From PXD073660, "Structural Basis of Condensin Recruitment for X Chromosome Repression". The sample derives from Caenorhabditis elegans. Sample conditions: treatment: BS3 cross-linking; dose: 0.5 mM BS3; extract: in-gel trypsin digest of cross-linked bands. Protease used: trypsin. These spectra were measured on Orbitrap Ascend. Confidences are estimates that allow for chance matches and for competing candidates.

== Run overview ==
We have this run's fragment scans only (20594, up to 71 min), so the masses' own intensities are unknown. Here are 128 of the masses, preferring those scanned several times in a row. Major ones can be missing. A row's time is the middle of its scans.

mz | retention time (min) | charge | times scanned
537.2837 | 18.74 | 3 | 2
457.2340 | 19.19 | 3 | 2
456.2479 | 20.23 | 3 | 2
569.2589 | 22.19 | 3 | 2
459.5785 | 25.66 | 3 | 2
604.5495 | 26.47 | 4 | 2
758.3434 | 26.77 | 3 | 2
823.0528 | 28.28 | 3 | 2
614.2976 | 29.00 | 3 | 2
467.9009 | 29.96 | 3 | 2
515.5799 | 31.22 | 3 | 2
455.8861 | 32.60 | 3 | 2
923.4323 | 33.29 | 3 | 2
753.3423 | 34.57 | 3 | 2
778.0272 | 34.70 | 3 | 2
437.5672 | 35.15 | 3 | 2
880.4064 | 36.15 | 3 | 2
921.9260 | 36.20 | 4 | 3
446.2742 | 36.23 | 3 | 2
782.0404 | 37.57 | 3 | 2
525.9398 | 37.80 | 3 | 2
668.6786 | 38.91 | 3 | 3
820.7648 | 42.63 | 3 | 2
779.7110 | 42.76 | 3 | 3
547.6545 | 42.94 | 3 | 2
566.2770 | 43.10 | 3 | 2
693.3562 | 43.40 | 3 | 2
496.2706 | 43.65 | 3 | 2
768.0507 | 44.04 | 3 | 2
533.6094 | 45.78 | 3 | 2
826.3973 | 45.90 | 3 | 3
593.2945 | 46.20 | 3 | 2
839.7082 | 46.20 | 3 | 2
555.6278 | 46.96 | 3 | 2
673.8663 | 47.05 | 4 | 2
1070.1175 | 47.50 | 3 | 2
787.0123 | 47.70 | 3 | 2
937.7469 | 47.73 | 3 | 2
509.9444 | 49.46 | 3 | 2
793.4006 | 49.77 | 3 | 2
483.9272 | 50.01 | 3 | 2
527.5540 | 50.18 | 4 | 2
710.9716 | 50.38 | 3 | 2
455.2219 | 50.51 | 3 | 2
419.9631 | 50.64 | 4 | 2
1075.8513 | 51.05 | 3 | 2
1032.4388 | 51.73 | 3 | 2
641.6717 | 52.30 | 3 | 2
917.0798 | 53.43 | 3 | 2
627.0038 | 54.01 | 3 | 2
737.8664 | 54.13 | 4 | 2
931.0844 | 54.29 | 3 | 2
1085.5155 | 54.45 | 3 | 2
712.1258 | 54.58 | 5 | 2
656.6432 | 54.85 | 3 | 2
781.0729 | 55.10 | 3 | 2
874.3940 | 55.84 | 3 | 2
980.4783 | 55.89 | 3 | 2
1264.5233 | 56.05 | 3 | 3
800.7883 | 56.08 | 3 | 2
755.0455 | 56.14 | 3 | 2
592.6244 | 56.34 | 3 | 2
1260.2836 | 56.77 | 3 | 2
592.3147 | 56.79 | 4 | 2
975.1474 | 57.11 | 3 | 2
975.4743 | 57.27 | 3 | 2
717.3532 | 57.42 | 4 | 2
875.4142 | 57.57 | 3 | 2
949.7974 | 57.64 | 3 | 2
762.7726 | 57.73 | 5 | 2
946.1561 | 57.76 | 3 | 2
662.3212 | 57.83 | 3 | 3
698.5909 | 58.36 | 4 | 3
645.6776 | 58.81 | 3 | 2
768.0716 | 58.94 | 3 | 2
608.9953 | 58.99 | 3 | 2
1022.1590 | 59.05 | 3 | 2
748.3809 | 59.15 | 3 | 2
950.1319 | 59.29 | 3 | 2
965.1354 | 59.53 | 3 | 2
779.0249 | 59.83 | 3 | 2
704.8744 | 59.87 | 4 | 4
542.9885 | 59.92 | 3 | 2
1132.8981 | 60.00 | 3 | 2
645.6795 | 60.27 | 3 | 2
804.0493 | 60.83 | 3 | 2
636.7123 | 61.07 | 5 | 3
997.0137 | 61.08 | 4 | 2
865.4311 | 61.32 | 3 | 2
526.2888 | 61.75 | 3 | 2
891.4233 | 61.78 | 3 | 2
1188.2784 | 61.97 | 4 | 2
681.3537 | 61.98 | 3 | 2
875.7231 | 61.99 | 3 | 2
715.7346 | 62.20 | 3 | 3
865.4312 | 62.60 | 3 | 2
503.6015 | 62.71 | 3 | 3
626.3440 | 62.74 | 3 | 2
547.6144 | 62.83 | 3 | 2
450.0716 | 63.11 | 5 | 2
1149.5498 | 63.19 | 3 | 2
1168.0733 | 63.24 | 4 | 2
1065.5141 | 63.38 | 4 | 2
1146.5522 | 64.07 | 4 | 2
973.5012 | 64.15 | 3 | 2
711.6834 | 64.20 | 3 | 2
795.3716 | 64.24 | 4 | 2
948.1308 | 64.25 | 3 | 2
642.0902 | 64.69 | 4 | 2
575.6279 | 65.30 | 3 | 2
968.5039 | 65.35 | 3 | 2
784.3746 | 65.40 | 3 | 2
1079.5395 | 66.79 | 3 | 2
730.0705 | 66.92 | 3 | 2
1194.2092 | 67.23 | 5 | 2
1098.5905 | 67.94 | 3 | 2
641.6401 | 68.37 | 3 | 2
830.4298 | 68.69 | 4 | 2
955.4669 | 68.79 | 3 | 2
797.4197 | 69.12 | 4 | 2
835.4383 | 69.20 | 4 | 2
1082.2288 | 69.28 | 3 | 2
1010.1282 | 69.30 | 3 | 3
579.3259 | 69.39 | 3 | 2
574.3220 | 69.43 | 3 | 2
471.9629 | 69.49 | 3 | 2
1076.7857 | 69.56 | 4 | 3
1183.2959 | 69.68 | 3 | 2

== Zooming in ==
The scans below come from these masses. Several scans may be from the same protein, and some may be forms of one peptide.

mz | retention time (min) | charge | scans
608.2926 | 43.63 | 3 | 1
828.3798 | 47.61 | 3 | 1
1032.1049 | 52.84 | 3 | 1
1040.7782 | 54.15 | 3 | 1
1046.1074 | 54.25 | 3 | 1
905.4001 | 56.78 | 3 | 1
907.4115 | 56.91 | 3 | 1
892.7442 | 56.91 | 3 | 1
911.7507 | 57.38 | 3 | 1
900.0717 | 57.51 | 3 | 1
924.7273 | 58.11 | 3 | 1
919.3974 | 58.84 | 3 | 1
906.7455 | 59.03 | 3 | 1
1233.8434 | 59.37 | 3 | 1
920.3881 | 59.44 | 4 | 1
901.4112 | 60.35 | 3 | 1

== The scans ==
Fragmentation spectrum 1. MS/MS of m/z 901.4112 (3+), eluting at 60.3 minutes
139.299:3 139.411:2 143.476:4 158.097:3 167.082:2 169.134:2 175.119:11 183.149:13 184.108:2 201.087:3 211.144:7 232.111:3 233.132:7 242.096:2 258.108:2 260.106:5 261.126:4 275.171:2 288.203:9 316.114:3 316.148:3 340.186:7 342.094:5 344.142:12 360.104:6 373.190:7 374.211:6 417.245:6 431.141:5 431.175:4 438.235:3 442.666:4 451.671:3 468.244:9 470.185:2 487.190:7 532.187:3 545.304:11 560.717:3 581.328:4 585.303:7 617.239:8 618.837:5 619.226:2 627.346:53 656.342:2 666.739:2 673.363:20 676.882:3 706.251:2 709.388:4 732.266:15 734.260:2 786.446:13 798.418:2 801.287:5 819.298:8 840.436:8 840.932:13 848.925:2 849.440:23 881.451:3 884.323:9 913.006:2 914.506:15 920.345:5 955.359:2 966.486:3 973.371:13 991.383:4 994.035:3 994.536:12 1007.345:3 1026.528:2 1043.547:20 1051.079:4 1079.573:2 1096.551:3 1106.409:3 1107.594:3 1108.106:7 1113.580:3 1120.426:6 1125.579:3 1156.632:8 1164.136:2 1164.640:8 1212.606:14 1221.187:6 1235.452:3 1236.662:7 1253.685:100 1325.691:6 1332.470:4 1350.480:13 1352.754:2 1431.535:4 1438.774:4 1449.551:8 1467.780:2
Top hit: [Delta:H(2)C(2)]-MWSGEDSTAEDDVPLEQIQQEIR
Estimated confidence: 0.80
Protein: Condensin complex subunit dpy-26 (dpy-26, G5EGE9), if the peptide is right
Annotation: 175.119 = y1, 288.203 = y2, 417.245 = y3, 545.304 = y4, 673.363 = y5, 786.446 = y6, 914.506 = y7, 1043.547 = y8, 1156.632 = y9, 1253.685 = y10, 627.346 = y10++, 1352.754 = y11, 676.882 = y11++, 1467.780 = y12, 344.142 = b2, 431.175 = b3, 617.239 = b5, 732.266 = b6, 819.298 = b7, 920.345 = b8, 991.383 = b9, 1120.426 = b10, 1235.452 = b11, 1350.480 = b12, 1449.551 = b13, 656.342 = y5-NH3, 1026.528 = y8-NH3, 1236.662 = y10-NH3, 618.837 = y10-NH3++, 470.185 = b4-H2O, 801.287 = b7-H2O, 973.371 = b9-H2O, 1332.470 = b12-H2O, 1431.535 = b13-H2O, 316.148 = a2, 183.149 = internal PL-CO, 201.087 = internal AE, 211.144 = internal PL, 258.108 = internal EQ, 316.114 = internal AED, 340.186 = internal PLE, 342.094 = internal EDD-H2O, 360.104 = internal EDD, 431.141 = internal AEDD, 468.244 = internal PLEQ, 581.328 = internal PLEQI, 709.388 = internal PLEQIQ

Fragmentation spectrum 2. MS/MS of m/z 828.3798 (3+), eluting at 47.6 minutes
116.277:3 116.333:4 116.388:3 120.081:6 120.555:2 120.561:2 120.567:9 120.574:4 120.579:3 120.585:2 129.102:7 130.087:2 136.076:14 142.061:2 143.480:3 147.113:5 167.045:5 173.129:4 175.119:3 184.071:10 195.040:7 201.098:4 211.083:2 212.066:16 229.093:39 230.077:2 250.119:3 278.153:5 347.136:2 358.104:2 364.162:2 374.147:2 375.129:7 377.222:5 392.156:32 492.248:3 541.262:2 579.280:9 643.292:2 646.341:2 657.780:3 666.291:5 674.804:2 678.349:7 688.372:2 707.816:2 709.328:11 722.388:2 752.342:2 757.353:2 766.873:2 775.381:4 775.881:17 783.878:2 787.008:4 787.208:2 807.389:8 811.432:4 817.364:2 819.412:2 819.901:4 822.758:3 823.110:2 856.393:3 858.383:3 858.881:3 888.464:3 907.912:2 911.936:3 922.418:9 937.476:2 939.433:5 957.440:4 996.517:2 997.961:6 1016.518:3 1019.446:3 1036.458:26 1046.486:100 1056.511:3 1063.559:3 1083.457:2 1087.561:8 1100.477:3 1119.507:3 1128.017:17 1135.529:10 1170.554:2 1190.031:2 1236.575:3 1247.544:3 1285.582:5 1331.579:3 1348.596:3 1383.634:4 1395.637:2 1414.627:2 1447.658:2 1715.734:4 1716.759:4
Top hit: NNYPGDRPADFTVNDEVSDVMK
Estimated confidence: 0.99
Protein: Condensin complex subunit dpy-26 (dpy-26, G5EGE9)
Annotation: 147.113 = y1, 278.153 = y2, 377.222 = y3, 492.248 = y4, 579.280 = y5, 678.349 = y6, 807.389 = y7, 922.418 = y8, 1036.458 = y9, 1135.529 = y10, 1236.575 = y11, 1383.634 = y12, 911.936 = y16++, 997.961 = y18++, 1046.486 = y19++, 1128.017 = y20++, 229.093 = b2, 392.156 = b3, 817.364 = b7, 1100.477 = b10, 1247.544 = b11, 1348.596 = b12, 674.804 = b12++, 1447.658 = b13, 129.102 = y1-H2O, 130.087 = y1-NH3, 1119.507 = y20-NH3++, 211.083 = b2-H2O, 212.066 = b2-NH3, 374.147 = b3-H2O, 375.129 = b3-NH3, 1083.457 = b10-NH3, 666.291 = b12-NH3++, 201.098 = a2, 364.162 = a3, 230.077 = internal ND, 120.081 = imm(F), 136.076 = imm(Y)

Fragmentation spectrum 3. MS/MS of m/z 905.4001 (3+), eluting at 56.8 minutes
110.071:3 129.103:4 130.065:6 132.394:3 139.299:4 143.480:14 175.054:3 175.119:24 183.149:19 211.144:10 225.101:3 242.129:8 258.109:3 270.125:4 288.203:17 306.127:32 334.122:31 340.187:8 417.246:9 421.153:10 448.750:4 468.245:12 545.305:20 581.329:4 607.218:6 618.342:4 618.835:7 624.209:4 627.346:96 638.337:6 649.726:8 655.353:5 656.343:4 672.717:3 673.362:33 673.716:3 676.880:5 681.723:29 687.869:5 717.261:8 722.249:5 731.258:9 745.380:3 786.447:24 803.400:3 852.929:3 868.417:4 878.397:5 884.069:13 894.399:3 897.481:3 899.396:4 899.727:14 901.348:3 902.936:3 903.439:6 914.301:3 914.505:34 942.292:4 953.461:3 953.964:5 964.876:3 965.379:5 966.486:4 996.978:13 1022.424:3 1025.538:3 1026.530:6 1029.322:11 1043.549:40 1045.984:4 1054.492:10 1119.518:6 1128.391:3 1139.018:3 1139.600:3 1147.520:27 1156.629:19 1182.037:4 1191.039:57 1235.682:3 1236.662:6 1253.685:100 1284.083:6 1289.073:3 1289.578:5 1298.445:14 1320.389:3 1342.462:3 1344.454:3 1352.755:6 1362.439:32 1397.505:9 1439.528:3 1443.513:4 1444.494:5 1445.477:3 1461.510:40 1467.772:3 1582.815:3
Top hit: M[Oxidation]WSGEDSTAEDDVPLEQIQQEIR, carrying a sodium ion in place of a proton (+21.982 Da) at an undetermined site
Estimated confidence: 0.75
Other possibilities: MW[Oxidation]SGEDSTAEDDVPLEQIQQEIR, carrying a sodium ion in place of a proton (+21.982 Da) at an undetermined site, 0.10
The fragments leave the site open.
Protein: Condensin complex subunit dpy-26 (dpy-26, G5EGE9)
Annotation, assuming the first: 175.119 = y1, 288.203 = y2, 417.246 = y3, 545.305 = y4, 673.362 = y5, 786.447 = y6, 914.505 = y7, 1043.549 = y8, 1156.629 = y9, 1253.685 = y10, 627.346 = y10++, 1352.755 = y11, 676.880 = y11++, 1467.772 = y12, 1582.815 = y13, 902.936 = y15++, 953.461 = y16++, 996.978 = y17++, 1054.492 = y18++, 1147.520 = y20++, 1191.039 = y21++, 1284.083 = y22++, 334.122 = b2, 421.153 = b3, 607.218 = b5, 722.249 = b6, 1362.439 = b12, 1461.510 = b13, 655.353 = y5-H2O, 897.481 = y7-NH3, 448.750 = y7-H2O++, 1025.538 = y8-H2O, 1026.530 = y8-NH3, 1139.600 = y9-NH3, 1235.682 = y10-H2O, 1236.662 = y10-NH3, 618.342 = y10-H2O++, 618.835 = y10-NH3++, 1045.984 = y18-NH3++, 1139.018 = y20-NH3++, 1182.037 = y21-H2O++, 270.125 = b2-CH4SO, 1298.445 = b12-CH4SO, 1397.505 = b13-CH4SO, 306.127 = a2, 884.069 = prec-CH4SO+++, 899.396 = prec-H2O+++, 899.727 = prec-NH3+++, 183.149 = internal PL-CO, 211.144 = internal PL, 258.109 = internal EQ, 340.187 = internal PLE, 468.245 = internal PLEQ, 581.329 = internal PLEQI, 903.439 = y15++ iso1, 953.964 = y16++ iso1

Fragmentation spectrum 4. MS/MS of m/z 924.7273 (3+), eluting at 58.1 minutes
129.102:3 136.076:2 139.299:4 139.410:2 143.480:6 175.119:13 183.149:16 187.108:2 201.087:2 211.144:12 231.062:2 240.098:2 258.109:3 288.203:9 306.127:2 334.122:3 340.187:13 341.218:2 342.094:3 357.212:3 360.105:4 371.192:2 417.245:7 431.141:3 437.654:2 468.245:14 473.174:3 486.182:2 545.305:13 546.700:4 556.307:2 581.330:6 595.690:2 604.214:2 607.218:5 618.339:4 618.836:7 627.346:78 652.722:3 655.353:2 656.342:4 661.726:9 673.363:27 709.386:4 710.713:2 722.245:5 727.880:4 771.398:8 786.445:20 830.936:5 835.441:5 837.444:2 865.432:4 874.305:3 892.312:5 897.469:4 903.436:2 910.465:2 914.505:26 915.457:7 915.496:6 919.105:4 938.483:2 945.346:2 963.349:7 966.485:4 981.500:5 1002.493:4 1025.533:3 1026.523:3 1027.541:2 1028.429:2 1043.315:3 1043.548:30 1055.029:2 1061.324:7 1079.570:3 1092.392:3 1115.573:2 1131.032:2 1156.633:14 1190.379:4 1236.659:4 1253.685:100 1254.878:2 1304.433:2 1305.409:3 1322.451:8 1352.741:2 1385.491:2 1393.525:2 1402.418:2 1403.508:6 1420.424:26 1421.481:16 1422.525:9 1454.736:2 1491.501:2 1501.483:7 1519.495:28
Top hit: M[Oxidation]WSGEDS[Phospho]TAEDDVPLEQIQQEIR
Estimated confidence: 0.80
Other possibilities: M[Oxidation]WSGEDST[Phospho]AEDDVPLEQIQQEIR, 0.15
The fragments leave the site open.
Protein: Condensin complex subunit dpy-26 (dpy-26, G5EGE9)
Annotation, assuming the first: 175.119 = y1, 288.203 = y2, 417.245 = y3, 545.305 = y4, 673.363 = y5, 786.445 = y6, 914.505 = y7, 1043.548 = y8, 1156.633 = y9, 1253.685 = y10, 627.346 = y10++, 334.122 = b2, 607.218 = b5, 722.245 = b6, 1061.324 = b9, 1190.379 = b10, 1305.409 = b11, 1420.424 = b12, 1519.495 = b13, 655.353 = y5-H2O, 656.342 = y5-NH3, 1025.533 = y8-H2O, 1026.523 = y8-NH3, 1236.659 = y10-NH3, 618.339 = y10-H2O++, 618.836 = y10-NH3++, 892.312 = b8-H3PO4, 963.349 = b9-H3PO4, 1043.315 = b9-H2O, 1092.392 = b10-H3PO4, 1322.451 = b12-H3PO4, 1402.418 = b12-H2O, 1501.483 = b13-H2O, 306.127 = a2, 1491.501 = a13, 183.149 = internal PL-CO, 201.087 = internal AE, 211.144 = internal PL, 231.062 = internal DD, 240.098 = internal EQ-H2O, 258.109 = internal EQ, 340.187 = internal PLE, 342.094 = internal EDD-H2O, 360.105 = internal EDD, 371.192 = internal LEQ, 431.141 = internal AEDD, 468.245 = internal PLEQ, 581.330 = internal PLEQI, 709.386 = internal PLEQIQ

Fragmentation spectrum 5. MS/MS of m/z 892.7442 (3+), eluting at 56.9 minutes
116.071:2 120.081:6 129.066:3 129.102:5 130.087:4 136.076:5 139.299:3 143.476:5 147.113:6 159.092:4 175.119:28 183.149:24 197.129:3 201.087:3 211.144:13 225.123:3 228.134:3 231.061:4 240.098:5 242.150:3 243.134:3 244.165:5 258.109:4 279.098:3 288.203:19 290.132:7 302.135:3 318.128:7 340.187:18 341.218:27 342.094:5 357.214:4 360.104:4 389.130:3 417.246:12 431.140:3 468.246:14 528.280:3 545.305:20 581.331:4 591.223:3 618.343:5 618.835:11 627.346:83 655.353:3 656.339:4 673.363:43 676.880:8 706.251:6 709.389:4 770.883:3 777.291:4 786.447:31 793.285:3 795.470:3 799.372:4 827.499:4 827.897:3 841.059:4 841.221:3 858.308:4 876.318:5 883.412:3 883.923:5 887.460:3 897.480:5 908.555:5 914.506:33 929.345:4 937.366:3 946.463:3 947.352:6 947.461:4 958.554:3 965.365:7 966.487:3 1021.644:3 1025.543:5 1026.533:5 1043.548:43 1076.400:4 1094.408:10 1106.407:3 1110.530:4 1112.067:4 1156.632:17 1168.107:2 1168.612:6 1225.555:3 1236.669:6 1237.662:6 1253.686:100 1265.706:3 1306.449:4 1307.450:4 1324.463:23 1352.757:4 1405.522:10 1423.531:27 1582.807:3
Top hit: MWSGEDSTAEDDVPLEQIQQEIR
Estimated confidence: 0.99
Protein: Condensin complex subunit dpy-26 (dpy-26, G5EGE9)
Annotation: 175.119 = y1, 288.203 = y2, 417.246 = y3, 545.305 = y4, 673.363 = y5, 786.447 = y6, 914.506 = y7, 1043.548 = y8, 1156.632 = y9, 1253.686 = y10, 627.346 = y10++, 1352.757 = y11, 676.880 = y11++, 1582.807 = y13, 318.128 = b2, 591.223 = b5, 706.251 = b6, 793.285 = b7, 965.365 = b9, 1094.408 = b10, 1324.463 = b12, 1423.531 = b13, 528.280 = y4-NH3, 655.353 = y5-H2O, 656.339 = y5-NH3, 897.480 = y7-NH3, 1025.543 = y8-H2O, 1236.669 = y10-NH3, 618.343 = y10-H2O++, 618.835 = y10-NH3++, 876.318 = b8-H2O, 947.352 = b9-H2O, 1076.400 = b10-H2O, 1306.449 = b12-H2O, 1405.522 = b13-H2O, 290.132 = a2, 937.366 = a9, 183.149 = internal PL-CO, 197.129 = internal VP, 201.087 = internal AE, 211.144 = internal PL, 225.123 = internal LE-H2O, 231.061 = internal DD, 240.098 = internal EQ-H2O, 242.150 = internal QI, 243.134 = internal LE, 258.109 = internal EQ, 302.135 = internal TAE, 340.187 = internal PLE, 342.094 = internal EDD-H2O, 360.104 = internal EDD, 389.130 = internal SGED, 431.140 = internal AEDD, 468.246 = internal PLEQ, 581.331 = internal PLEQI, 709.389 = internal PLEQIQ, 159.092 = imm(W), 1237.662 = y10-NH3 iso1, 1307.450 = b12-H2O iso1

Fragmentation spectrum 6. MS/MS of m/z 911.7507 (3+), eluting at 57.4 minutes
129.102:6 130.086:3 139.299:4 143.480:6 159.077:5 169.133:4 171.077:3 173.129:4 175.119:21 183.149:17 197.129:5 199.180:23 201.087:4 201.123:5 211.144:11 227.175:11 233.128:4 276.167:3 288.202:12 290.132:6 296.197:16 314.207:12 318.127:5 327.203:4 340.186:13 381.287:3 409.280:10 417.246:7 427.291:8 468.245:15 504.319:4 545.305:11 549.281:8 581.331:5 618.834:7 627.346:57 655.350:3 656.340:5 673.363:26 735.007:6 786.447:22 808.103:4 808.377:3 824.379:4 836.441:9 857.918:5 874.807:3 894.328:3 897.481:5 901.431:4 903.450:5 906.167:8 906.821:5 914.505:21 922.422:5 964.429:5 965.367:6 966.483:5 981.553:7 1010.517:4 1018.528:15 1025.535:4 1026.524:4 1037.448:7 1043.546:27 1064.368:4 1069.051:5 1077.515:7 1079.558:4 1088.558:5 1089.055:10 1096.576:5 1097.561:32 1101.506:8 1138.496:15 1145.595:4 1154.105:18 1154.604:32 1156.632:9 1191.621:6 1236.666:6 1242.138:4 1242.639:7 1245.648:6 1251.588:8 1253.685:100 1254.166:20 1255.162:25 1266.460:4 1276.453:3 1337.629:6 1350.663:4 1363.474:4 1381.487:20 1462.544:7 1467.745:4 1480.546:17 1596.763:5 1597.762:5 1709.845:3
Top hit: MWSGEDSTAED[Carbamidomethyl]DVPLEQIQQEIR
Estimated confidence: 0.35
Other possibilities: MWSGEDSTAE[Carbamidomethyl]DDVPLEQIQQEIR, 0.30; MWSGEDSTAEDD[Carbamidomethyl]VPLEQIQQEIR, 0.10
The fragments leave the site open.
Protein: Condensin complex subunit dpy-26 (dpy-26, G5EGE9), if the peptide is right
Annotation, assuming the first: 175.119 = y1, 288.202 = y2, 417.246 = y3, 545.305 = y4, 673.363 = y5, 786.447 = y6, 914.505 = y7, 1043.546 = y8, 1156.632 = y9, 1253.685 = y10, 627.346 = y10++, 318.127 = b2, 894.328 = b8, 965.367 = b9, 1266.460 = b11, 1381.487 = b12, 1480.546 = b13, 655.350 = y5-H2O, 656.340 = y5-NH3, 897.481 = y7-NH3, 1025.535 = y8-H2O, 1026.524 = y8-NH3, 1236.666 = y10-NH3, 618.834 = y10-NH3++, 1363.474 = b12-H2O, 1462.544 = b13-H2O, 290.132 = a2, 169.133 = internal VP-CO, 183.149 = internal PL-CO, 197.129 = internal VP, 201.087 = internal AE, 211.144 = internal PL, 340.186 = internal PLE, 468.245 = internal PLEQ, 581.331 = internal PLEQI

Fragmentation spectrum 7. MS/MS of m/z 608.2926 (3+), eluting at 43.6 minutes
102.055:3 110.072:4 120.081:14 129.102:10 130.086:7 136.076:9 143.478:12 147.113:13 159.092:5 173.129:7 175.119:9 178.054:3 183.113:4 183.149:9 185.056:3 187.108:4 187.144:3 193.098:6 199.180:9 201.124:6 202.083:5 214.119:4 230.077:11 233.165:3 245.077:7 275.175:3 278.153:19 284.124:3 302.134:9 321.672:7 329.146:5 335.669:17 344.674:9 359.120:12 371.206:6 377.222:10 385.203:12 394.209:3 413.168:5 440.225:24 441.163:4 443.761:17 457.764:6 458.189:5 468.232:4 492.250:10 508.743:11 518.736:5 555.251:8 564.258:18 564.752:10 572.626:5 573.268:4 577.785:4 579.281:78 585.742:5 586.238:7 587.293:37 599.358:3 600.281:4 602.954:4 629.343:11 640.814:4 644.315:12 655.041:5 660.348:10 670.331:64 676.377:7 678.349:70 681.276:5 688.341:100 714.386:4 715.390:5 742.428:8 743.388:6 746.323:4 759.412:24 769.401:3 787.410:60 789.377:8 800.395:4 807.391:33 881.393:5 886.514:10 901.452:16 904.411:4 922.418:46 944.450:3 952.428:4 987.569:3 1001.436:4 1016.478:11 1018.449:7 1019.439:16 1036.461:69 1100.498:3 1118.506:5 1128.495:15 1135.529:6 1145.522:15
Compared with scan 2, this peptide measures about 660.26 Da lighter. Shared peaks include that scan's y3, y4, y5, y6, y7, y8, y9 and y10. Moved by the same mass, divided by the ion's charge: scan 2's b10 to 440.225 (b4 here), b11 to 587.293 (b5 here), b12 to 688.341 (b6 here), b12++ to 344.674 (b6++ here), b13 to 787.410 (b7 here).
Top hit: RPADFTVNDEVSDVMK
Estimated confidence: 0.99
Protein: Condensin complex subunit dpy-26 (dpy-26, G5EGE9)
Annotation: 147.113 = y1, 278.153 = y2, 377.222 = y3, 492.250 = y4, 579.281 = y5, 678.349 = y6, 807.391 = y7, 922.418 = y8, 1036.461 = y9, 518.736 = y9++, 1135.529 = y10, 440.225 = b4, 587.293 = b5, 688.341 = b6, 344.674 = b6++, 787.410 = b7, 394.209 = b7++, 901.452 = b8, 1016.478 = b9, 508.743 = b9++, 1145.522 = b10, 573.268 = b10++, 129.102 = y1-H2O, 130.086 = y1-NH3, 789.377 = y7-H2O, 904.411 = y8-H2O, 1018.449 = y9-H2O, 1019.439 = y9-NH3, 1118.506 = y10-NH3, 670.331 = b6-H2O, 335.669 = b6-H2O++, 769.401 = b7-H2O, 385.203 = b7-H2O++, 1128.495 = b10-NH3, 564.258 = b10-H2O++, 564.752 = b10-NH3++, 660.348 = a6, 759.412 = a7, 173.129 = internal TV-CO, 183.113 = internal TV-H2O, 187.108 = internal VS, 201.124 = internal TV, 202.083 = internal ND-CO, 214.119 = internal VN, 230.077 = internal ND, 245.077 = internal DE, 284.124 = internal PAD, 302.134 = internal VSD, 329.146 = internal VND, 359.120 = internal NDE, 458.189 = internal VNDE, 102.055 = imm(E), 120.081 = imm(F)

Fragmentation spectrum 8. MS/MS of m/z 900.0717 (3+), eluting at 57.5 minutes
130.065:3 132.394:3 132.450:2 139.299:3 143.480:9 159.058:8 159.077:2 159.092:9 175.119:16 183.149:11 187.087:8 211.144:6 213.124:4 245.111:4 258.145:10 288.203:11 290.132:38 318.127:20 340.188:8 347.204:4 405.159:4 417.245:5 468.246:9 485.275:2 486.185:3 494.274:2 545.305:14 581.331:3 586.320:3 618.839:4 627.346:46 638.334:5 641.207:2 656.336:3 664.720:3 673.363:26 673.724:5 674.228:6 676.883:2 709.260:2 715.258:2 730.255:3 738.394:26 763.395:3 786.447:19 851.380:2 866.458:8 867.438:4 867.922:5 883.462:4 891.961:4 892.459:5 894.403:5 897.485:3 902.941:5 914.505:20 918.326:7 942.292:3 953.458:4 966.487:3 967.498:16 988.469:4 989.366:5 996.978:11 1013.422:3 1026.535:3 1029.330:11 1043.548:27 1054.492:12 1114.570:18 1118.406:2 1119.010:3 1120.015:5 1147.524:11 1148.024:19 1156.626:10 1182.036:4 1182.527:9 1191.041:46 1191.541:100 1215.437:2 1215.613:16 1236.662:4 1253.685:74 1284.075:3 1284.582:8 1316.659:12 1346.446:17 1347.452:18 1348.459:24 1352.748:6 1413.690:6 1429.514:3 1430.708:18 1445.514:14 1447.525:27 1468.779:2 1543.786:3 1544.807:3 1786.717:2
Compared with scan 5, the neutral mass is about 21.98 Da heavier. Shared peaks include that scan's y6, y7, y8, y9, y10, y10++, y11 and y11++. Moved by the same mass: scan 5's b12 to 1346.446, b13 to 1445.514.
Top hit: MWSGEDSTAEDDVPLEQIQQEIR and a sodium ion in place of a proton (+21.982 Da), position not fixed by the fragments
Estimated confidence: 0.90
Protein: Condensin complex subunit dpy-26 (dpy-26, G5EGE9)
Annotation: 175.119 = y1, 288.203 = y2, 417.245 = y3, 545.305 = y4, 673.363 = y5, 786.447 = y6, 914.505 = y7, 1043.548 = y8, 1156.626 = y9, 1253.685 = y10, 627.346 = y10++, 1352.748 = y11, 676.883 = y11++, 902.941 = y15++, 953.458 = y16++, 996.978 = y17++, 1054.492 = y18++, 1119.010 = y19++, 1147.524 = y20++, 1191.041 = y21++, 1284.075 = y22++, 318.127 = b2, 405.159 = b3, 1346.446 = b12, 1445.514 = b13, 656.336 = y5-NH3, 897.485 = y7-NH3, 1236.662 = y10-NH3, 618.839 = y10-NH3++, 988.469 = y17-NH3++, 1182.036 = y21-H2O++, 1182.527 = y21-NH3++, 290.132 = a2, 183.149 = internal PL-CO, 211.144 = internal PL, 340.188 = internal PLE, 468.246 = internal PLEQ, 581.331 = internal PLEQI, 159.092 = imm(W), 1148.024 = y20++ iso1, 1191.541 = y21++ iso1, 1347.452 = b12 iso1, 1348.459 = b12 iso2

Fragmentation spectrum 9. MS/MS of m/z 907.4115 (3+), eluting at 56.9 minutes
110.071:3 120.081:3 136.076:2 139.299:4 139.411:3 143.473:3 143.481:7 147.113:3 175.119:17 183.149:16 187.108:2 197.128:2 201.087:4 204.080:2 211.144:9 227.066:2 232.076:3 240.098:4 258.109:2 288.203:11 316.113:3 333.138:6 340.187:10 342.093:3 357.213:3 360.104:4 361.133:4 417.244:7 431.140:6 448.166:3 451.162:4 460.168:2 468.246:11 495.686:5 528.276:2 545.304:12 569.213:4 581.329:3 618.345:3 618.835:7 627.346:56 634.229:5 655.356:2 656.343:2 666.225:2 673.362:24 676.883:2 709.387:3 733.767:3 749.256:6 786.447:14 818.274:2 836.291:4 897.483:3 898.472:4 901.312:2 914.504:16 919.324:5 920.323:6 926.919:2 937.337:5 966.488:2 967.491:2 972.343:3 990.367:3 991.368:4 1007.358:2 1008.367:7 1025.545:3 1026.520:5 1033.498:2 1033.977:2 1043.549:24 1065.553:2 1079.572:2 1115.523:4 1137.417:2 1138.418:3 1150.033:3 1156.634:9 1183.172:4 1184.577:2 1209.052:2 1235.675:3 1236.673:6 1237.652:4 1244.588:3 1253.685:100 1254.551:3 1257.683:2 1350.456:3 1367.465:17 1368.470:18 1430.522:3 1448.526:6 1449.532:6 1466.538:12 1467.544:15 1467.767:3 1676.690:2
Compared with scan 5, the neutral mass is about 44.00 Da heavier. Shared peaks include scan 5's y5, y6, y7, y8, y9, y10, y10++ and y11++. Moved by the same mass: scan 5's b13 to 1467.544.
Top hit: [Dimethyl]-M[Oxidation]WSGEDSTAEDDVPLEQIQQEIR
Estimated confidence: 0.75
Other possibilities: [Dimethyl]-MW[Oxidation]SGEDSTAEDDVPLEQIQQEIR, 0.10
The fragments leave the site open.
Protein: Condensin complex subunit dpy-26 (dpy-26, G5EGE9)
Annotation, assuming the first: 175.119 = y1, 288.203 = y2, 417.244 = y3, 545.304 = y4, 673.362 = y5, 786.447 = y6, 914.504 = y7, 1043.549 = y8, 1156.634 = y9, 1253.685 = y10, 627.346 = y10++, 676.883 = y11++, 1467.767 = y12, 1467.544 = b13, 528.276 = y4-NH3, 655.356 = y5-H2O, 897.483 = y7-NH3, 1025.545 = y8-H2O, 1026.520 = y8-NH3, 1235.675 = y10-H2O, 618.345 = y10-H2O++, 618.835 = y10-NH3++, 183.149 = internal PL-CO, 197.128 = internal VP, 201.087 = internal AE, 211.144 = internal PL, 240.098 = internal EQ-H2O, 258.109 = internal EQ, 316.113 = internal AED, 340.187 = internal PLE, 342.093 = internal EDD-H2O, 360.104 = internal EDD, 431.140 = internal AEDD, 468.246 = internal PLEQ, 581.329 = internal PLEQI, 709.387 = internal PLEQIQ

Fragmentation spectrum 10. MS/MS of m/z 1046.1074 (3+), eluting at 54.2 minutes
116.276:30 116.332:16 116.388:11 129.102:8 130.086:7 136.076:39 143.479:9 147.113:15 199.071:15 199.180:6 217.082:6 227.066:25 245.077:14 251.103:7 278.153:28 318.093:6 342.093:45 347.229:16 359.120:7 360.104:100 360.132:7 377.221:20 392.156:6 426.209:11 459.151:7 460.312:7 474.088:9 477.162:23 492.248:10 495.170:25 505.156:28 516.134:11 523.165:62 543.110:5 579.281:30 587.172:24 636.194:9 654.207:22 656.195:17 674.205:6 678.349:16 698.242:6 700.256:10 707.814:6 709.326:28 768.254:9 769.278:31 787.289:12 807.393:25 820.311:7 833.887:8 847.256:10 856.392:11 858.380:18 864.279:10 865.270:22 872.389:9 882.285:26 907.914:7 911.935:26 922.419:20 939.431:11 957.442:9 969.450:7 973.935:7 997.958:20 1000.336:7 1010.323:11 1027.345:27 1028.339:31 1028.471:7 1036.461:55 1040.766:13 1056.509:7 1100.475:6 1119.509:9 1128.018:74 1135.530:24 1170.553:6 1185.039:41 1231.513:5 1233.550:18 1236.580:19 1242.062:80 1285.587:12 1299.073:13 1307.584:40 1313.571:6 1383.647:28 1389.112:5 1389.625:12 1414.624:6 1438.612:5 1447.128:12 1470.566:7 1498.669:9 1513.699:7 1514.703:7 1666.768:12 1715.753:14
Against scan 2, the neutral mass is about 653.18 Da heavier. Shared peaks include scan 2's y8, y9, y10, y11, y12, y16++, y18++ and y20++. Moved by the same mass: that scan's b7 to 1470.566 (b12 here).
Top hit: [Acetyl]-SDDYMNNYPGDRPADFTVNDEVSDVMK
Estimated confidence: 0.85
Protein: Condensin complex subunit dpy-26 (dpy-26, G5EGE9)
Annotation: 147.113 = y1, 278.153 = y2, 377.221 = y3, 492.248 = y4, 579.281 = y5, 678.349 = y6, 807.393 = y7, 922.419 = y8, 1036.461 = y9, 1135.530 = y10, 1236.580 = y11, 1383.647 = y12, 1498.669 = y13, 1666.768 = y15, 833.887 = y15++, 911.935 = y16++, 969.450 = y17++, 997.958 = y18++, 1128.018 = y20++, 1185.039 = y21++, 1242.062 = y22++, 1307.584 = y23++, 1389.112 = y24++, 245.077 = b2, 360.104 = b3, 523.165 = b4, 654.207 = b5, 768.254 = b6, 1470.566 = b12, 129.102 = y1-H2O, 130.086 = y1-NH3, 1119.509 = y20-NH3++, 1233.550 = y22-NH3++, 1299.073 = y23-NH3++, 227.066 = b2-H2O, 342.093 = b3-H2O, 505.156 = b4-H2O, 636.194 = b5-H2O, 864.279 = b7-H2O, 865.270 = b7-NH3, 1027.345 = b8-H2O, 1028.339 = b8-NH3, 217.082 = a2, 495.170 = a4, 359.120 = internal NDE, 360.132 = internal MNN, 392.156 = internal NNY, 426.209 = internal PGDR, 136.076 = imm(Y), 1389.625 = y24++ iso1

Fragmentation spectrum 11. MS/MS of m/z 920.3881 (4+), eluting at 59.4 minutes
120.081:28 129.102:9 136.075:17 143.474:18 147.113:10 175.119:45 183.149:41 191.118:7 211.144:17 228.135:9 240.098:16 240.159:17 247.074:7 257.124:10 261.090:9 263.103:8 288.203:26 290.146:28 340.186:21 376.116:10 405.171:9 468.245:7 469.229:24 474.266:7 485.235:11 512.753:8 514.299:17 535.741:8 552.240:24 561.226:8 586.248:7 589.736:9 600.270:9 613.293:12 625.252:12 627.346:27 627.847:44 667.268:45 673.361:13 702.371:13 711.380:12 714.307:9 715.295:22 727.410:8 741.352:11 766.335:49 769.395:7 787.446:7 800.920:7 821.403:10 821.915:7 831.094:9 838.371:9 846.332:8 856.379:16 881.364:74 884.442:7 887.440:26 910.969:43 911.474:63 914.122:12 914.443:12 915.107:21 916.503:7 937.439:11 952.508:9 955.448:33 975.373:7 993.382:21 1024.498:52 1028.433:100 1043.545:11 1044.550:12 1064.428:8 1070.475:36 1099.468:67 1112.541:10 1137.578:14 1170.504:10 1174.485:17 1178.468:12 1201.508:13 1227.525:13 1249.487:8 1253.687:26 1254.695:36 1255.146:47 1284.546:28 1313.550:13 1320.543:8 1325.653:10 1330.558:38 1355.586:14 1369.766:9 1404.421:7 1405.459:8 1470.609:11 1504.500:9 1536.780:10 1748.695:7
Top hit: EQVQQQDVDMEPIEEMDYDAGGAAFDVDFDDR isolated at M+1
Estimated confidence: 0.99
Protein: Condensin complex subunit dpy-26 (dpy-26, G5EGE9)
Annotation: 175.119 = y1, 290.146 = y2, 405.171 = y3, 552.240 = y4, 667.268 = y5, 766.335 = y6, 881.364 = y7, 1028.433 = y8, 1099.468 = y9, 1170.504 = y10, 1227.525 = y11, 1284.546 = y12, 1355.586 = y13, 1470.609 = y14, 1748.695 = y16, 1174.485 = y21++, 831.094 = y29++++, 485.235 = b4, 613.293 = b5, 741.352 = b6, 856.379 = b7, 955.448 = b8, 1070.475 = b9, 1201.508 = b10, 1330.558 = b11, 240.098 = b2-H2O, 838.371 = b7-H2O, 937.439 = b8-H2O, 183.149 = internal PI-CO, 211.144 = internal PI, 228.135 = internal QV, 247.074 = internal DM, 257.124 = internal QQ, 261.090 = internal ME, 263.103 = internal FD, 340.186 = internal EPI, 376.116 = internal DME, 469.229 = internal EPIE, 600.270 = internal PIEEM, 715.295 = internal PIEEMD, 120.081 = imm(F), 136.075 = imm(Y)

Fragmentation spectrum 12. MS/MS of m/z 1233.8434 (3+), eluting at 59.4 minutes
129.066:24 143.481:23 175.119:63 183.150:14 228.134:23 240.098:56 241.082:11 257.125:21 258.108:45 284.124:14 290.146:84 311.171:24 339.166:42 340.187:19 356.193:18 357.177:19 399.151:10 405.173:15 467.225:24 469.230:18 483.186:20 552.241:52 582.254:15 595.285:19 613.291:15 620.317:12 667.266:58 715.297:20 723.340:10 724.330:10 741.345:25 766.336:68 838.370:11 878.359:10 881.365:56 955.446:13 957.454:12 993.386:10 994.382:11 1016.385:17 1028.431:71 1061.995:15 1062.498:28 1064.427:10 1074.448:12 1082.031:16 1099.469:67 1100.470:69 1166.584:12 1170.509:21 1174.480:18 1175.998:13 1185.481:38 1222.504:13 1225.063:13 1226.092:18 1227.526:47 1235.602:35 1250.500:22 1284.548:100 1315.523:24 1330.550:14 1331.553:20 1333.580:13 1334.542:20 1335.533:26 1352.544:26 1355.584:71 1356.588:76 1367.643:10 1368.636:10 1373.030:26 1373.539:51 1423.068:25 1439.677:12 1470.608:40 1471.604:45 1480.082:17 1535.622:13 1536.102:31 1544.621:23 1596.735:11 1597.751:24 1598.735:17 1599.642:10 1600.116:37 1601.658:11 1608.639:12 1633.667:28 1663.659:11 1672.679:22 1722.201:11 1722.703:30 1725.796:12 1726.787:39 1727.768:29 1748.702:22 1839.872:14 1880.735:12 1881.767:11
Top hit: EQVQQQDVDMEPIEEMDYDAGGAAFDVDFDDR and a sodium ion in place of a proton (+21.982 Da), position not fixed by the fragments
Estimated confidence: 0.90
Protein: Condensin complex subunit dpy-26 (dpy-26, G5EGE9)
Annotation: 175.119 = y1, 290.146 = y2, 405.173 = y3, 552.241 = y4, 667.266 = y5, 766.336 = y6, 881.365 = y7, 1028.431 = y8, 1099.469 = y9, 1170.509 = y10, 1227.526 = y11, 1284.548 = y12, 1355.584 = y13, 1470.608 = y14, 1633.667 = y15, 1748.702 = y16, 1174.480 = y21++, 1315.523 = y23++, 1373.030 = y24++, 1480.082 = y26++, 258.108 = b2, 357.177 = b3, 613.291 = b5, 741.345 = b6, 955.446 = b8, 1352.544 = b11, 1663.659 = y29-NH3++, 240.098 = b2-H2O, 241.082 = b2-NH3, 339.166 = b3-H2O, 467.225 = b4-H2O, 595.285 = b5-H2O, 723.340 = b6-H2O, 724.330 = b6-NH3, 838.370 = b7-H2O, 129.066 = internal AG, 228.134 = internal QV, 257.125 = internal QQ, 340.187 = internal PIE, 356.193 = internal QVQ, 469.230 = internal PIEE, 715.297 = internal PIEEMD, 1100.470 = y9 iso1, 1356.588 = y13 iso1, 1373.539 = y24++ iso1, 1471.604 = y14 iso1

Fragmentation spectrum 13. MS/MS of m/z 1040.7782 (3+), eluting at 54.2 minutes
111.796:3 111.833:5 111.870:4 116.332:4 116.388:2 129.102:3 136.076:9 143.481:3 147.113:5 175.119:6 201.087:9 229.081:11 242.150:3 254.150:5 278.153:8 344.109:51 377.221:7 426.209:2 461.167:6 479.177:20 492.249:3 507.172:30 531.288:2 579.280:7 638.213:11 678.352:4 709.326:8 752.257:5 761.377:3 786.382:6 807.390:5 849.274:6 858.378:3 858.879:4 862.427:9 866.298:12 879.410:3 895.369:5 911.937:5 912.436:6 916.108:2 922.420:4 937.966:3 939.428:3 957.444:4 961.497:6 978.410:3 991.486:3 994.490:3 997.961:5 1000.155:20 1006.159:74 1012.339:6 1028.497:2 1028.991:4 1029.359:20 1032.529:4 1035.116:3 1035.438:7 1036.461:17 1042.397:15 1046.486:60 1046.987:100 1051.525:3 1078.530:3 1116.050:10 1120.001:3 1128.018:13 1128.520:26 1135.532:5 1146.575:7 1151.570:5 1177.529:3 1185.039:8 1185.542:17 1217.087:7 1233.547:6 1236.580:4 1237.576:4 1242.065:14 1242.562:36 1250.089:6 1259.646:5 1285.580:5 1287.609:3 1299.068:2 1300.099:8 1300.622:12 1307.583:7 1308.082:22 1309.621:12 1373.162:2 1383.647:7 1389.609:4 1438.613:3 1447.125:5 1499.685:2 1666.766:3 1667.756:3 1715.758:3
Compared with scan 10, this peptide measures about 15.99 Da lighter. Recurring here: that scan's y12, y15, y16++, y18++, y20++, y21++, y22++ and y23++. Shifted by that mass: that scan's b3 to 344.109, b4 to 507.172, b5 to 638.213, b6 to 752.257.
Top hit: [Delta:H(2)C(2)]-SDDYMNNYPGDRPADFTVNDEVSDVMK
Estimated confidence: 0.85
Protein: Condensin complex subunit dpy-26 (dpy-26, G5EGE9)
Annotation: 147.113 = y1, 278.153 = y2, 377.221 = y3, 492.249 = y4, 579.280 = y5, 678.352 = y6, 807.390 = y7, 922.420 = y8, 1036.461 = y9, 1135.532 = y10, 1236.580 = y11, 1383.647 = y12, 1666.766 = y15, 911.937 = y16++, 997.961 = y18++, 1046.486 = y19++, 1128.018 = y20++, 1185.039 = y21++, 1242.065 = y22++, 1307.583 = y23++, 229.081 = b2, 344.109 = b3, 507.172 = b4, 638.213 = b5, 752.257 = b6, 866.298 = b7, 1029.359 = b8, 129.102 = y1-H2O, 1233.547 = y22-NH3++, 1299.068 = y23-NH3++, 849.274 = b7-NH3, 1012.339 = b8-NH3, 201.087 = a2, 479.177 = a4, 426.209 = internal PGDR, 136.076 = imm(Y), 912.436 = y16++ iso1, 1046.987 = y19++ iso1, 1128.520 = y20++ iso1, 1185.542 = y21++ iso1, 1237.576 = y11 iso1, 1242.562 = y22++ iso1, 1667.756 = y15 iso1

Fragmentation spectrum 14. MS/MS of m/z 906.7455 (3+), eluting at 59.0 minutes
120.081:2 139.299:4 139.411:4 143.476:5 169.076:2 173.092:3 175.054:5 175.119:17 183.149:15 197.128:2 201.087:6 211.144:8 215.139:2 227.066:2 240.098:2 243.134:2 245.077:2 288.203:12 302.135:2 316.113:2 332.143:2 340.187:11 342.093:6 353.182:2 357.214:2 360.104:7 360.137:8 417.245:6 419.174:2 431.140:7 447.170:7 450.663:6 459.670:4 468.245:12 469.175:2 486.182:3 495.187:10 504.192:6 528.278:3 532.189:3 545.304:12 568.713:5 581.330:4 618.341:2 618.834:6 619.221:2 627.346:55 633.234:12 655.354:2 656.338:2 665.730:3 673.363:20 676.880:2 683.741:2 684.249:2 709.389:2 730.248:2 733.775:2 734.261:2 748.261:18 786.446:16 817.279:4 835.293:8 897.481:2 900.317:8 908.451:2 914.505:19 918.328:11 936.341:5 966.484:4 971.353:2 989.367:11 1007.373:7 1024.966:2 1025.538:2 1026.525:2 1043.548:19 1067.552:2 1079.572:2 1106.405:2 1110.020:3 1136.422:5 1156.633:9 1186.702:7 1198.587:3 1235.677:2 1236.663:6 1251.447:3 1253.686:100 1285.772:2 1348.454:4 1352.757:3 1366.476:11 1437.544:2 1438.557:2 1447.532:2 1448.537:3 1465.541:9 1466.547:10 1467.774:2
Top hit: [Delta:H(2)C(2)]-M[Oxidation]WSGEDSTAEDDVPLEQIQQEIR
Estimated confidence: 0.45
Other possibilities: [Delta:H(2)C(2)]-MW[Oxidation]SGEDSTAEDDVPLEQIQQEIR, 0.25
The fragments leave the site open.
Protein: Condensin complex subunit dpy-26 (dpy-26, G5EGE9), if the peptide is right
Annotation, assuming the first: 175.119 = y1, 288.203 = y2, 417.245 = y3, 545.304 = y4, 673.363 = y5, 786.446 = y6, 914.505 = y7, 1043.548 = y8, 1156.633 = y9, 1253.686 = y10, 627.346 = y10++, 1352.757 = y11, 676.880 = y11++, 1467.774 = y12, 360.137 = b2, 447.170 = b3, 504.192 = b4, 633.234 = b5, 748.261 = b6, 835.293 = b7, 936.341 = b8, 1007.373 = b9, 1136.422 = b10, 1251.447 = b11, 1366.476 = b12, 1465.541 = b13, 528.278 = y4-NH3, 655.354 = y5-H2O, 656.338 = y5-NH3, 897.481 = y7-NH3, 1025.538 = y8-H2O, 1026.525 = y8-NH3, 1235.677 = y10-H2O, 1236.663 = y10-NH3, 618.341 = y10-H2O++, 618.834 = y10-NH3++, 486.182 = b4-H2O, 730.248 = b6-H2O, 817.279 = b7-H2O, 918.328 = b8-H2O, 989.367 = b9-H2O, 1348.454 = b12-H2O, 1447.532 = b13-H2O, 332.143 = a2, 419.174 = a3, 1437.544 = a13, 173.092 = internal TA, 183.149 = internal PL-CO, 197.128 = internal VP, 201.087 = internal AE, 211.144 = internal PL, 215.139 = internal LE-CO, 227.066 = internal ED-H2O, 243.134 = internal LE, 245.077 = internal ED, 302.135 = internal TAE, 316.113 = internal AED, 340.187 = internal PLE, 342.093 = internal EDD-H2O, 360.104 = internal EDD, 431.140 = internal AEDD, 468.245 = internal PLEQ, 581.330 = internal PLEQI, 709.389 = internal PLEQIQ, 1438.557 = a13 iso1, 1448.537 = b13-H2O iso1, 1466.547 = b13 iso1

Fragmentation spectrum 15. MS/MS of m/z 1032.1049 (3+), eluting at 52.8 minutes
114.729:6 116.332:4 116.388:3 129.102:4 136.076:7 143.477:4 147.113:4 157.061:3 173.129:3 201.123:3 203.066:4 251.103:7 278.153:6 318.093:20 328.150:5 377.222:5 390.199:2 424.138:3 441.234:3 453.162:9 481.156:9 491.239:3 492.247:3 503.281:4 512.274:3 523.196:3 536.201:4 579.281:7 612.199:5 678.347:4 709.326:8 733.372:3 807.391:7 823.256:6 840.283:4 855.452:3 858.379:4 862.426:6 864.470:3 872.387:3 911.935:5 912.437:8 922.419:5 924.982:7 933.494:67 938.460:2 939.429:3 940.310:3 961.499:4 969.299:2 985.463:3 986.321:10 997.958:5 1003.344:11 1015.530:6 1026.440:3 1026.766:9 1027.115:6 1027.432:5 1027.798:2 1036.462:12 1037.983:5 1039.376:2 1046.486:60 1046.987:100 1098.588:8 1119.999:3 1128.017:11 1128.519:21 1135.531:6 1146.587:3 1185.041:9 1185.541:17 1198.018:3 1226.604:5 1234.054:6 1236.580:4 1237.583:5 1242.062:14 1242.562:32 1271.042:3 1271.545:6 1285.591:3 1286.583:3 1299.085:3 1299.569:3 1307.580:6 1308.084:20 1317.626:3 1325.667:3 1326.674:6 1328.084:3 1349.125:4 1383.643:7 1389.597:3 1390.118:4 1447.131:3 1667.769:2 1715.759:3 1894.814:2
Relative to scan 13, the neutral mass is about 26.02 Da lighter. Recurring here: that scan's y12, y16++, y18++, y19++, y20++, y21++, y22++ and y23++. Shifted by that mass: scan 13's b2 to 203.066, b3 to 318.093, b4 to 481.156, b5 to 612.199, b7 to 840.283.
Top hit: SDDYMNNYPGDRPADFTVNDEVSDVMK
Estimated confidence: 0.99
Protein: Condensin complex subunit dpy-26 (dpy-26, G5EGE9)
Annotation: 147.113 = y1, 278.153 = y2, 377.222 = y3, 492.247 = y4, 579.281 = y5, 678.347 = y6, 807.391 = y7, 922.419 = y8, 1036.462 = y9, 1135.531 = y10, 1236.580 = y11, 1383.643 = y12, 911.935 = y16++, 997.958 = y18++, 1046.486 = y19++, 1128.017 = y20++, 1185.041 = y21++, 1242.062 = y22++, 1307.580 = y23++, 203.066 = b2, 318.093 = b3, 481.156 = b4, 612.199 = b5, 840.283 = b7, 1003.344 = b8, 129.102 = y1-H2O, 1037.983 = y19-NH3++, 823.256 = b7-NH3, 986.321 = b8-NH3, 453.162 = a4, 1026.440 = prec-NH3+++, 523.196 = internal YMNN, 136.076 = imm(Y), 912.437 = y16++ iso1, 1026.766 = prec-NH3+++ iso1, 1046.987 = y19++ iso1, 1128.519 = y20++ iso1, 1185.541 = y21++ iso1, 1237.583 = y11 iso1, 1242.562 = y22++ iso1

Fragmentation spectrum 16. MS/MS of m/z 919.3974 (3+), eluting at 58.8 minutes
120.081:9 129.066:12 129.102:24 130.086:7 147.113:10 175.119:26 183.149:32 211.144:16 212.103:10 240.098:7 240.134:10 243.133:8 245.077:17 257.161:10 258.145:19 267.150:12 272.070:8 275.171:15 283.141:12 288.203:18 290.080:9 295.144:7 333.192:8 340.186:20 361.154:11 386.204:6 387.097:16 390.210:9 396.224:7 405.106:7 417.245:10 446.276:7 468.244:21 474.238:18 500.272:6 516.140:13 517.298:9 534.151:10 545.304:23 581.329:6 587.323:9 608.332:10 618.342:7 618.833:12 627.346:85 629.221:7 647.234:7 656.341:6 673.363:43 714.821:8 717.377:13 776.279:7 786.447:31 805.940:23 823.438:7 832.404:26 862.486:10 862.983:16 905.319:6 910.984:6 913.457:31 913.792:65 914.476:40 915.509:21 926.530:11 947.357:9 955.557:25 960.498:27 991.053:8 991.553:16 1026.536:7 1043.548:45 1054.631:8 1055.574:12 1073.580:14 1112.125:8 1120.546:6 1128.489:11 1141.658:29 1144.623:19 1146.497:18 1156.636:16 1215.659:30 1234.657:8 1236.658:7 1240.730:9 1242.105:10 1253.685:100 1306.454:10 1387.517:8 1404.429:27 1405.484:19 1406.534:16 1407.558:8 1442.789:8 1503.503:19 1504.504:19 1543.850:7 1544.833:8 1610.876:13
Top hit: MWS[Phospho]GEDSTAEDDVPLEQIQQEIR
Estimated confidence: 0.35
Other possibilities: MWSGEDS[Phospho]TAEDDVPLEQIQQEIR, 0.35; MWSGEDST[Phospho]AEDDVPLEQIQQEIR, 0.25
The fragments leave the site open.
Protein: Condensin complex subunit dpy-26 (dpy-26, G5EGE9)
Annotation, assuming the first: 175.119 = y1, 288.203 = y2, 417.245 = y3, 545.304 = y4, 673.363 = y5, 786.447 = y6, 1043.548 = y8, 1156.636 = y9, 1253.685 = y10, 627.346 = y10++, 1404.429 = b12, 1503.503 = b13, 656.341 = y5-NH3, 1236.658 = y10-NH3, 618.342 = y10-H2O++, 618.833 = y10-NH3++, 947.357 = b9-H3PO4, 1306.454 = b12-H3PO4, 340.186 = internal PLE, 468.244 = internal PLEQ, 581.329 = internal PLEQI, 1504.504 = b13 iso1

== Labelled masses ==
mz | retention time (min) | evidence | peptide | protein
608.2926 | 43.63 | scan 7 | RPADFTVNDEVSDVMK | dpy-26
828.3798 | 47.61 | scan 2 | NNYPGDRPADFTVNDEVSDVMK | dpy-26
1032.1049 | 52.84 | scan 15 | SDDYMNNYPGDRPADFTVNDEVSDVMK | dpy-26
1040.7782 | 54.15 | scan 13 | [Delta:H(2)C(2)]-SDDYMNNYPGDRPADFTVNDEVSDVMK | dpy-26
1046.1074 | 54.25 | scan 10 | [Acetyl]-SDDYMNNYPGDRPADFTVNDEVSDVMK | dpy-26
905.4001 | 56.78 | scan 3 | M[Oxidation]WSGEDSTAEDDVPLEQIQQEIR + a sodium ion in place of a proton (+21.982 Da) (site open) (site uncertain) | dpy-26
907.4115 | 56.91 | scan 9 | [Dimethyl]-M[Oxidation]WSGEDSTAEDDVPLEQIQQEIR (site uncertain) | dpy-26
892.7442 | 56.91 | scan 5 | MWSGEDSTAEDDVPLEQIQQEIR | dpy-26
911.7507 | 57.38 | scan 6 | MWSGEDSTAED[Carbamidomethyl]DVPLEQIQQEIR (only a guess) | dpy-26, if the peptide is right
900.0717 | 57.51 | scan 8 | MWSGEDSTAEDDVPLEQIQQEIR with a sodium ion in place of a proton (+21.982 Da) (unlocalised) | dpy-26
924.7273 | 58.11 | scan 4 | M[Oxidation]WSGEDS[Phospho]TAEDDVPLEQIQQEIR (site uncertain) | dpy-26
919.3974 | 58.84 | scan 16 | MWS[Phospho]GEDSTAEDDVPLEQIQQEIR (site uncertain) | dpy-26
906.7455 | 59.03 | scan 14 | [Delta:H(2)C(2)]-M[Oxidation]WSGEDSTAEDDVPLEQIQQEIR (only a guess) | dpy-26, if the peptide is right
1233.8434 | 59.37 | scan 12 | EQVQQQDVDMEPIEEMDYDAGGAAFDVDFDDR and a sodium ion in place of a proton (+21.982 Da), position not fixed by the fragments | dpy-26
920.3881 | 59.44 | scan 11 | EQVQQQDVDMEPIEEMDYDAGGAAFDVDFDDR isolated at M+1 | dpy-26
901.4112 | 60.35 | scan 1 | [Delta:H(2)C(2)]-MWSGEDSTAEDDVPLEQIQQEIR (uncertain) | dpy-26, if the peptide is right

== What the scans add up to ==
- Scans 2, 3, 4, 5, 7, 8, 9, 10, 11, 12, 13, 15 and 16: 5 peptides of Condensin complex subunit dpy-26 (dpy-26, G5EGE9). These scans cover residues 583-664 of its 1263 residues. Scans 1, 6 and 14 may belong here too.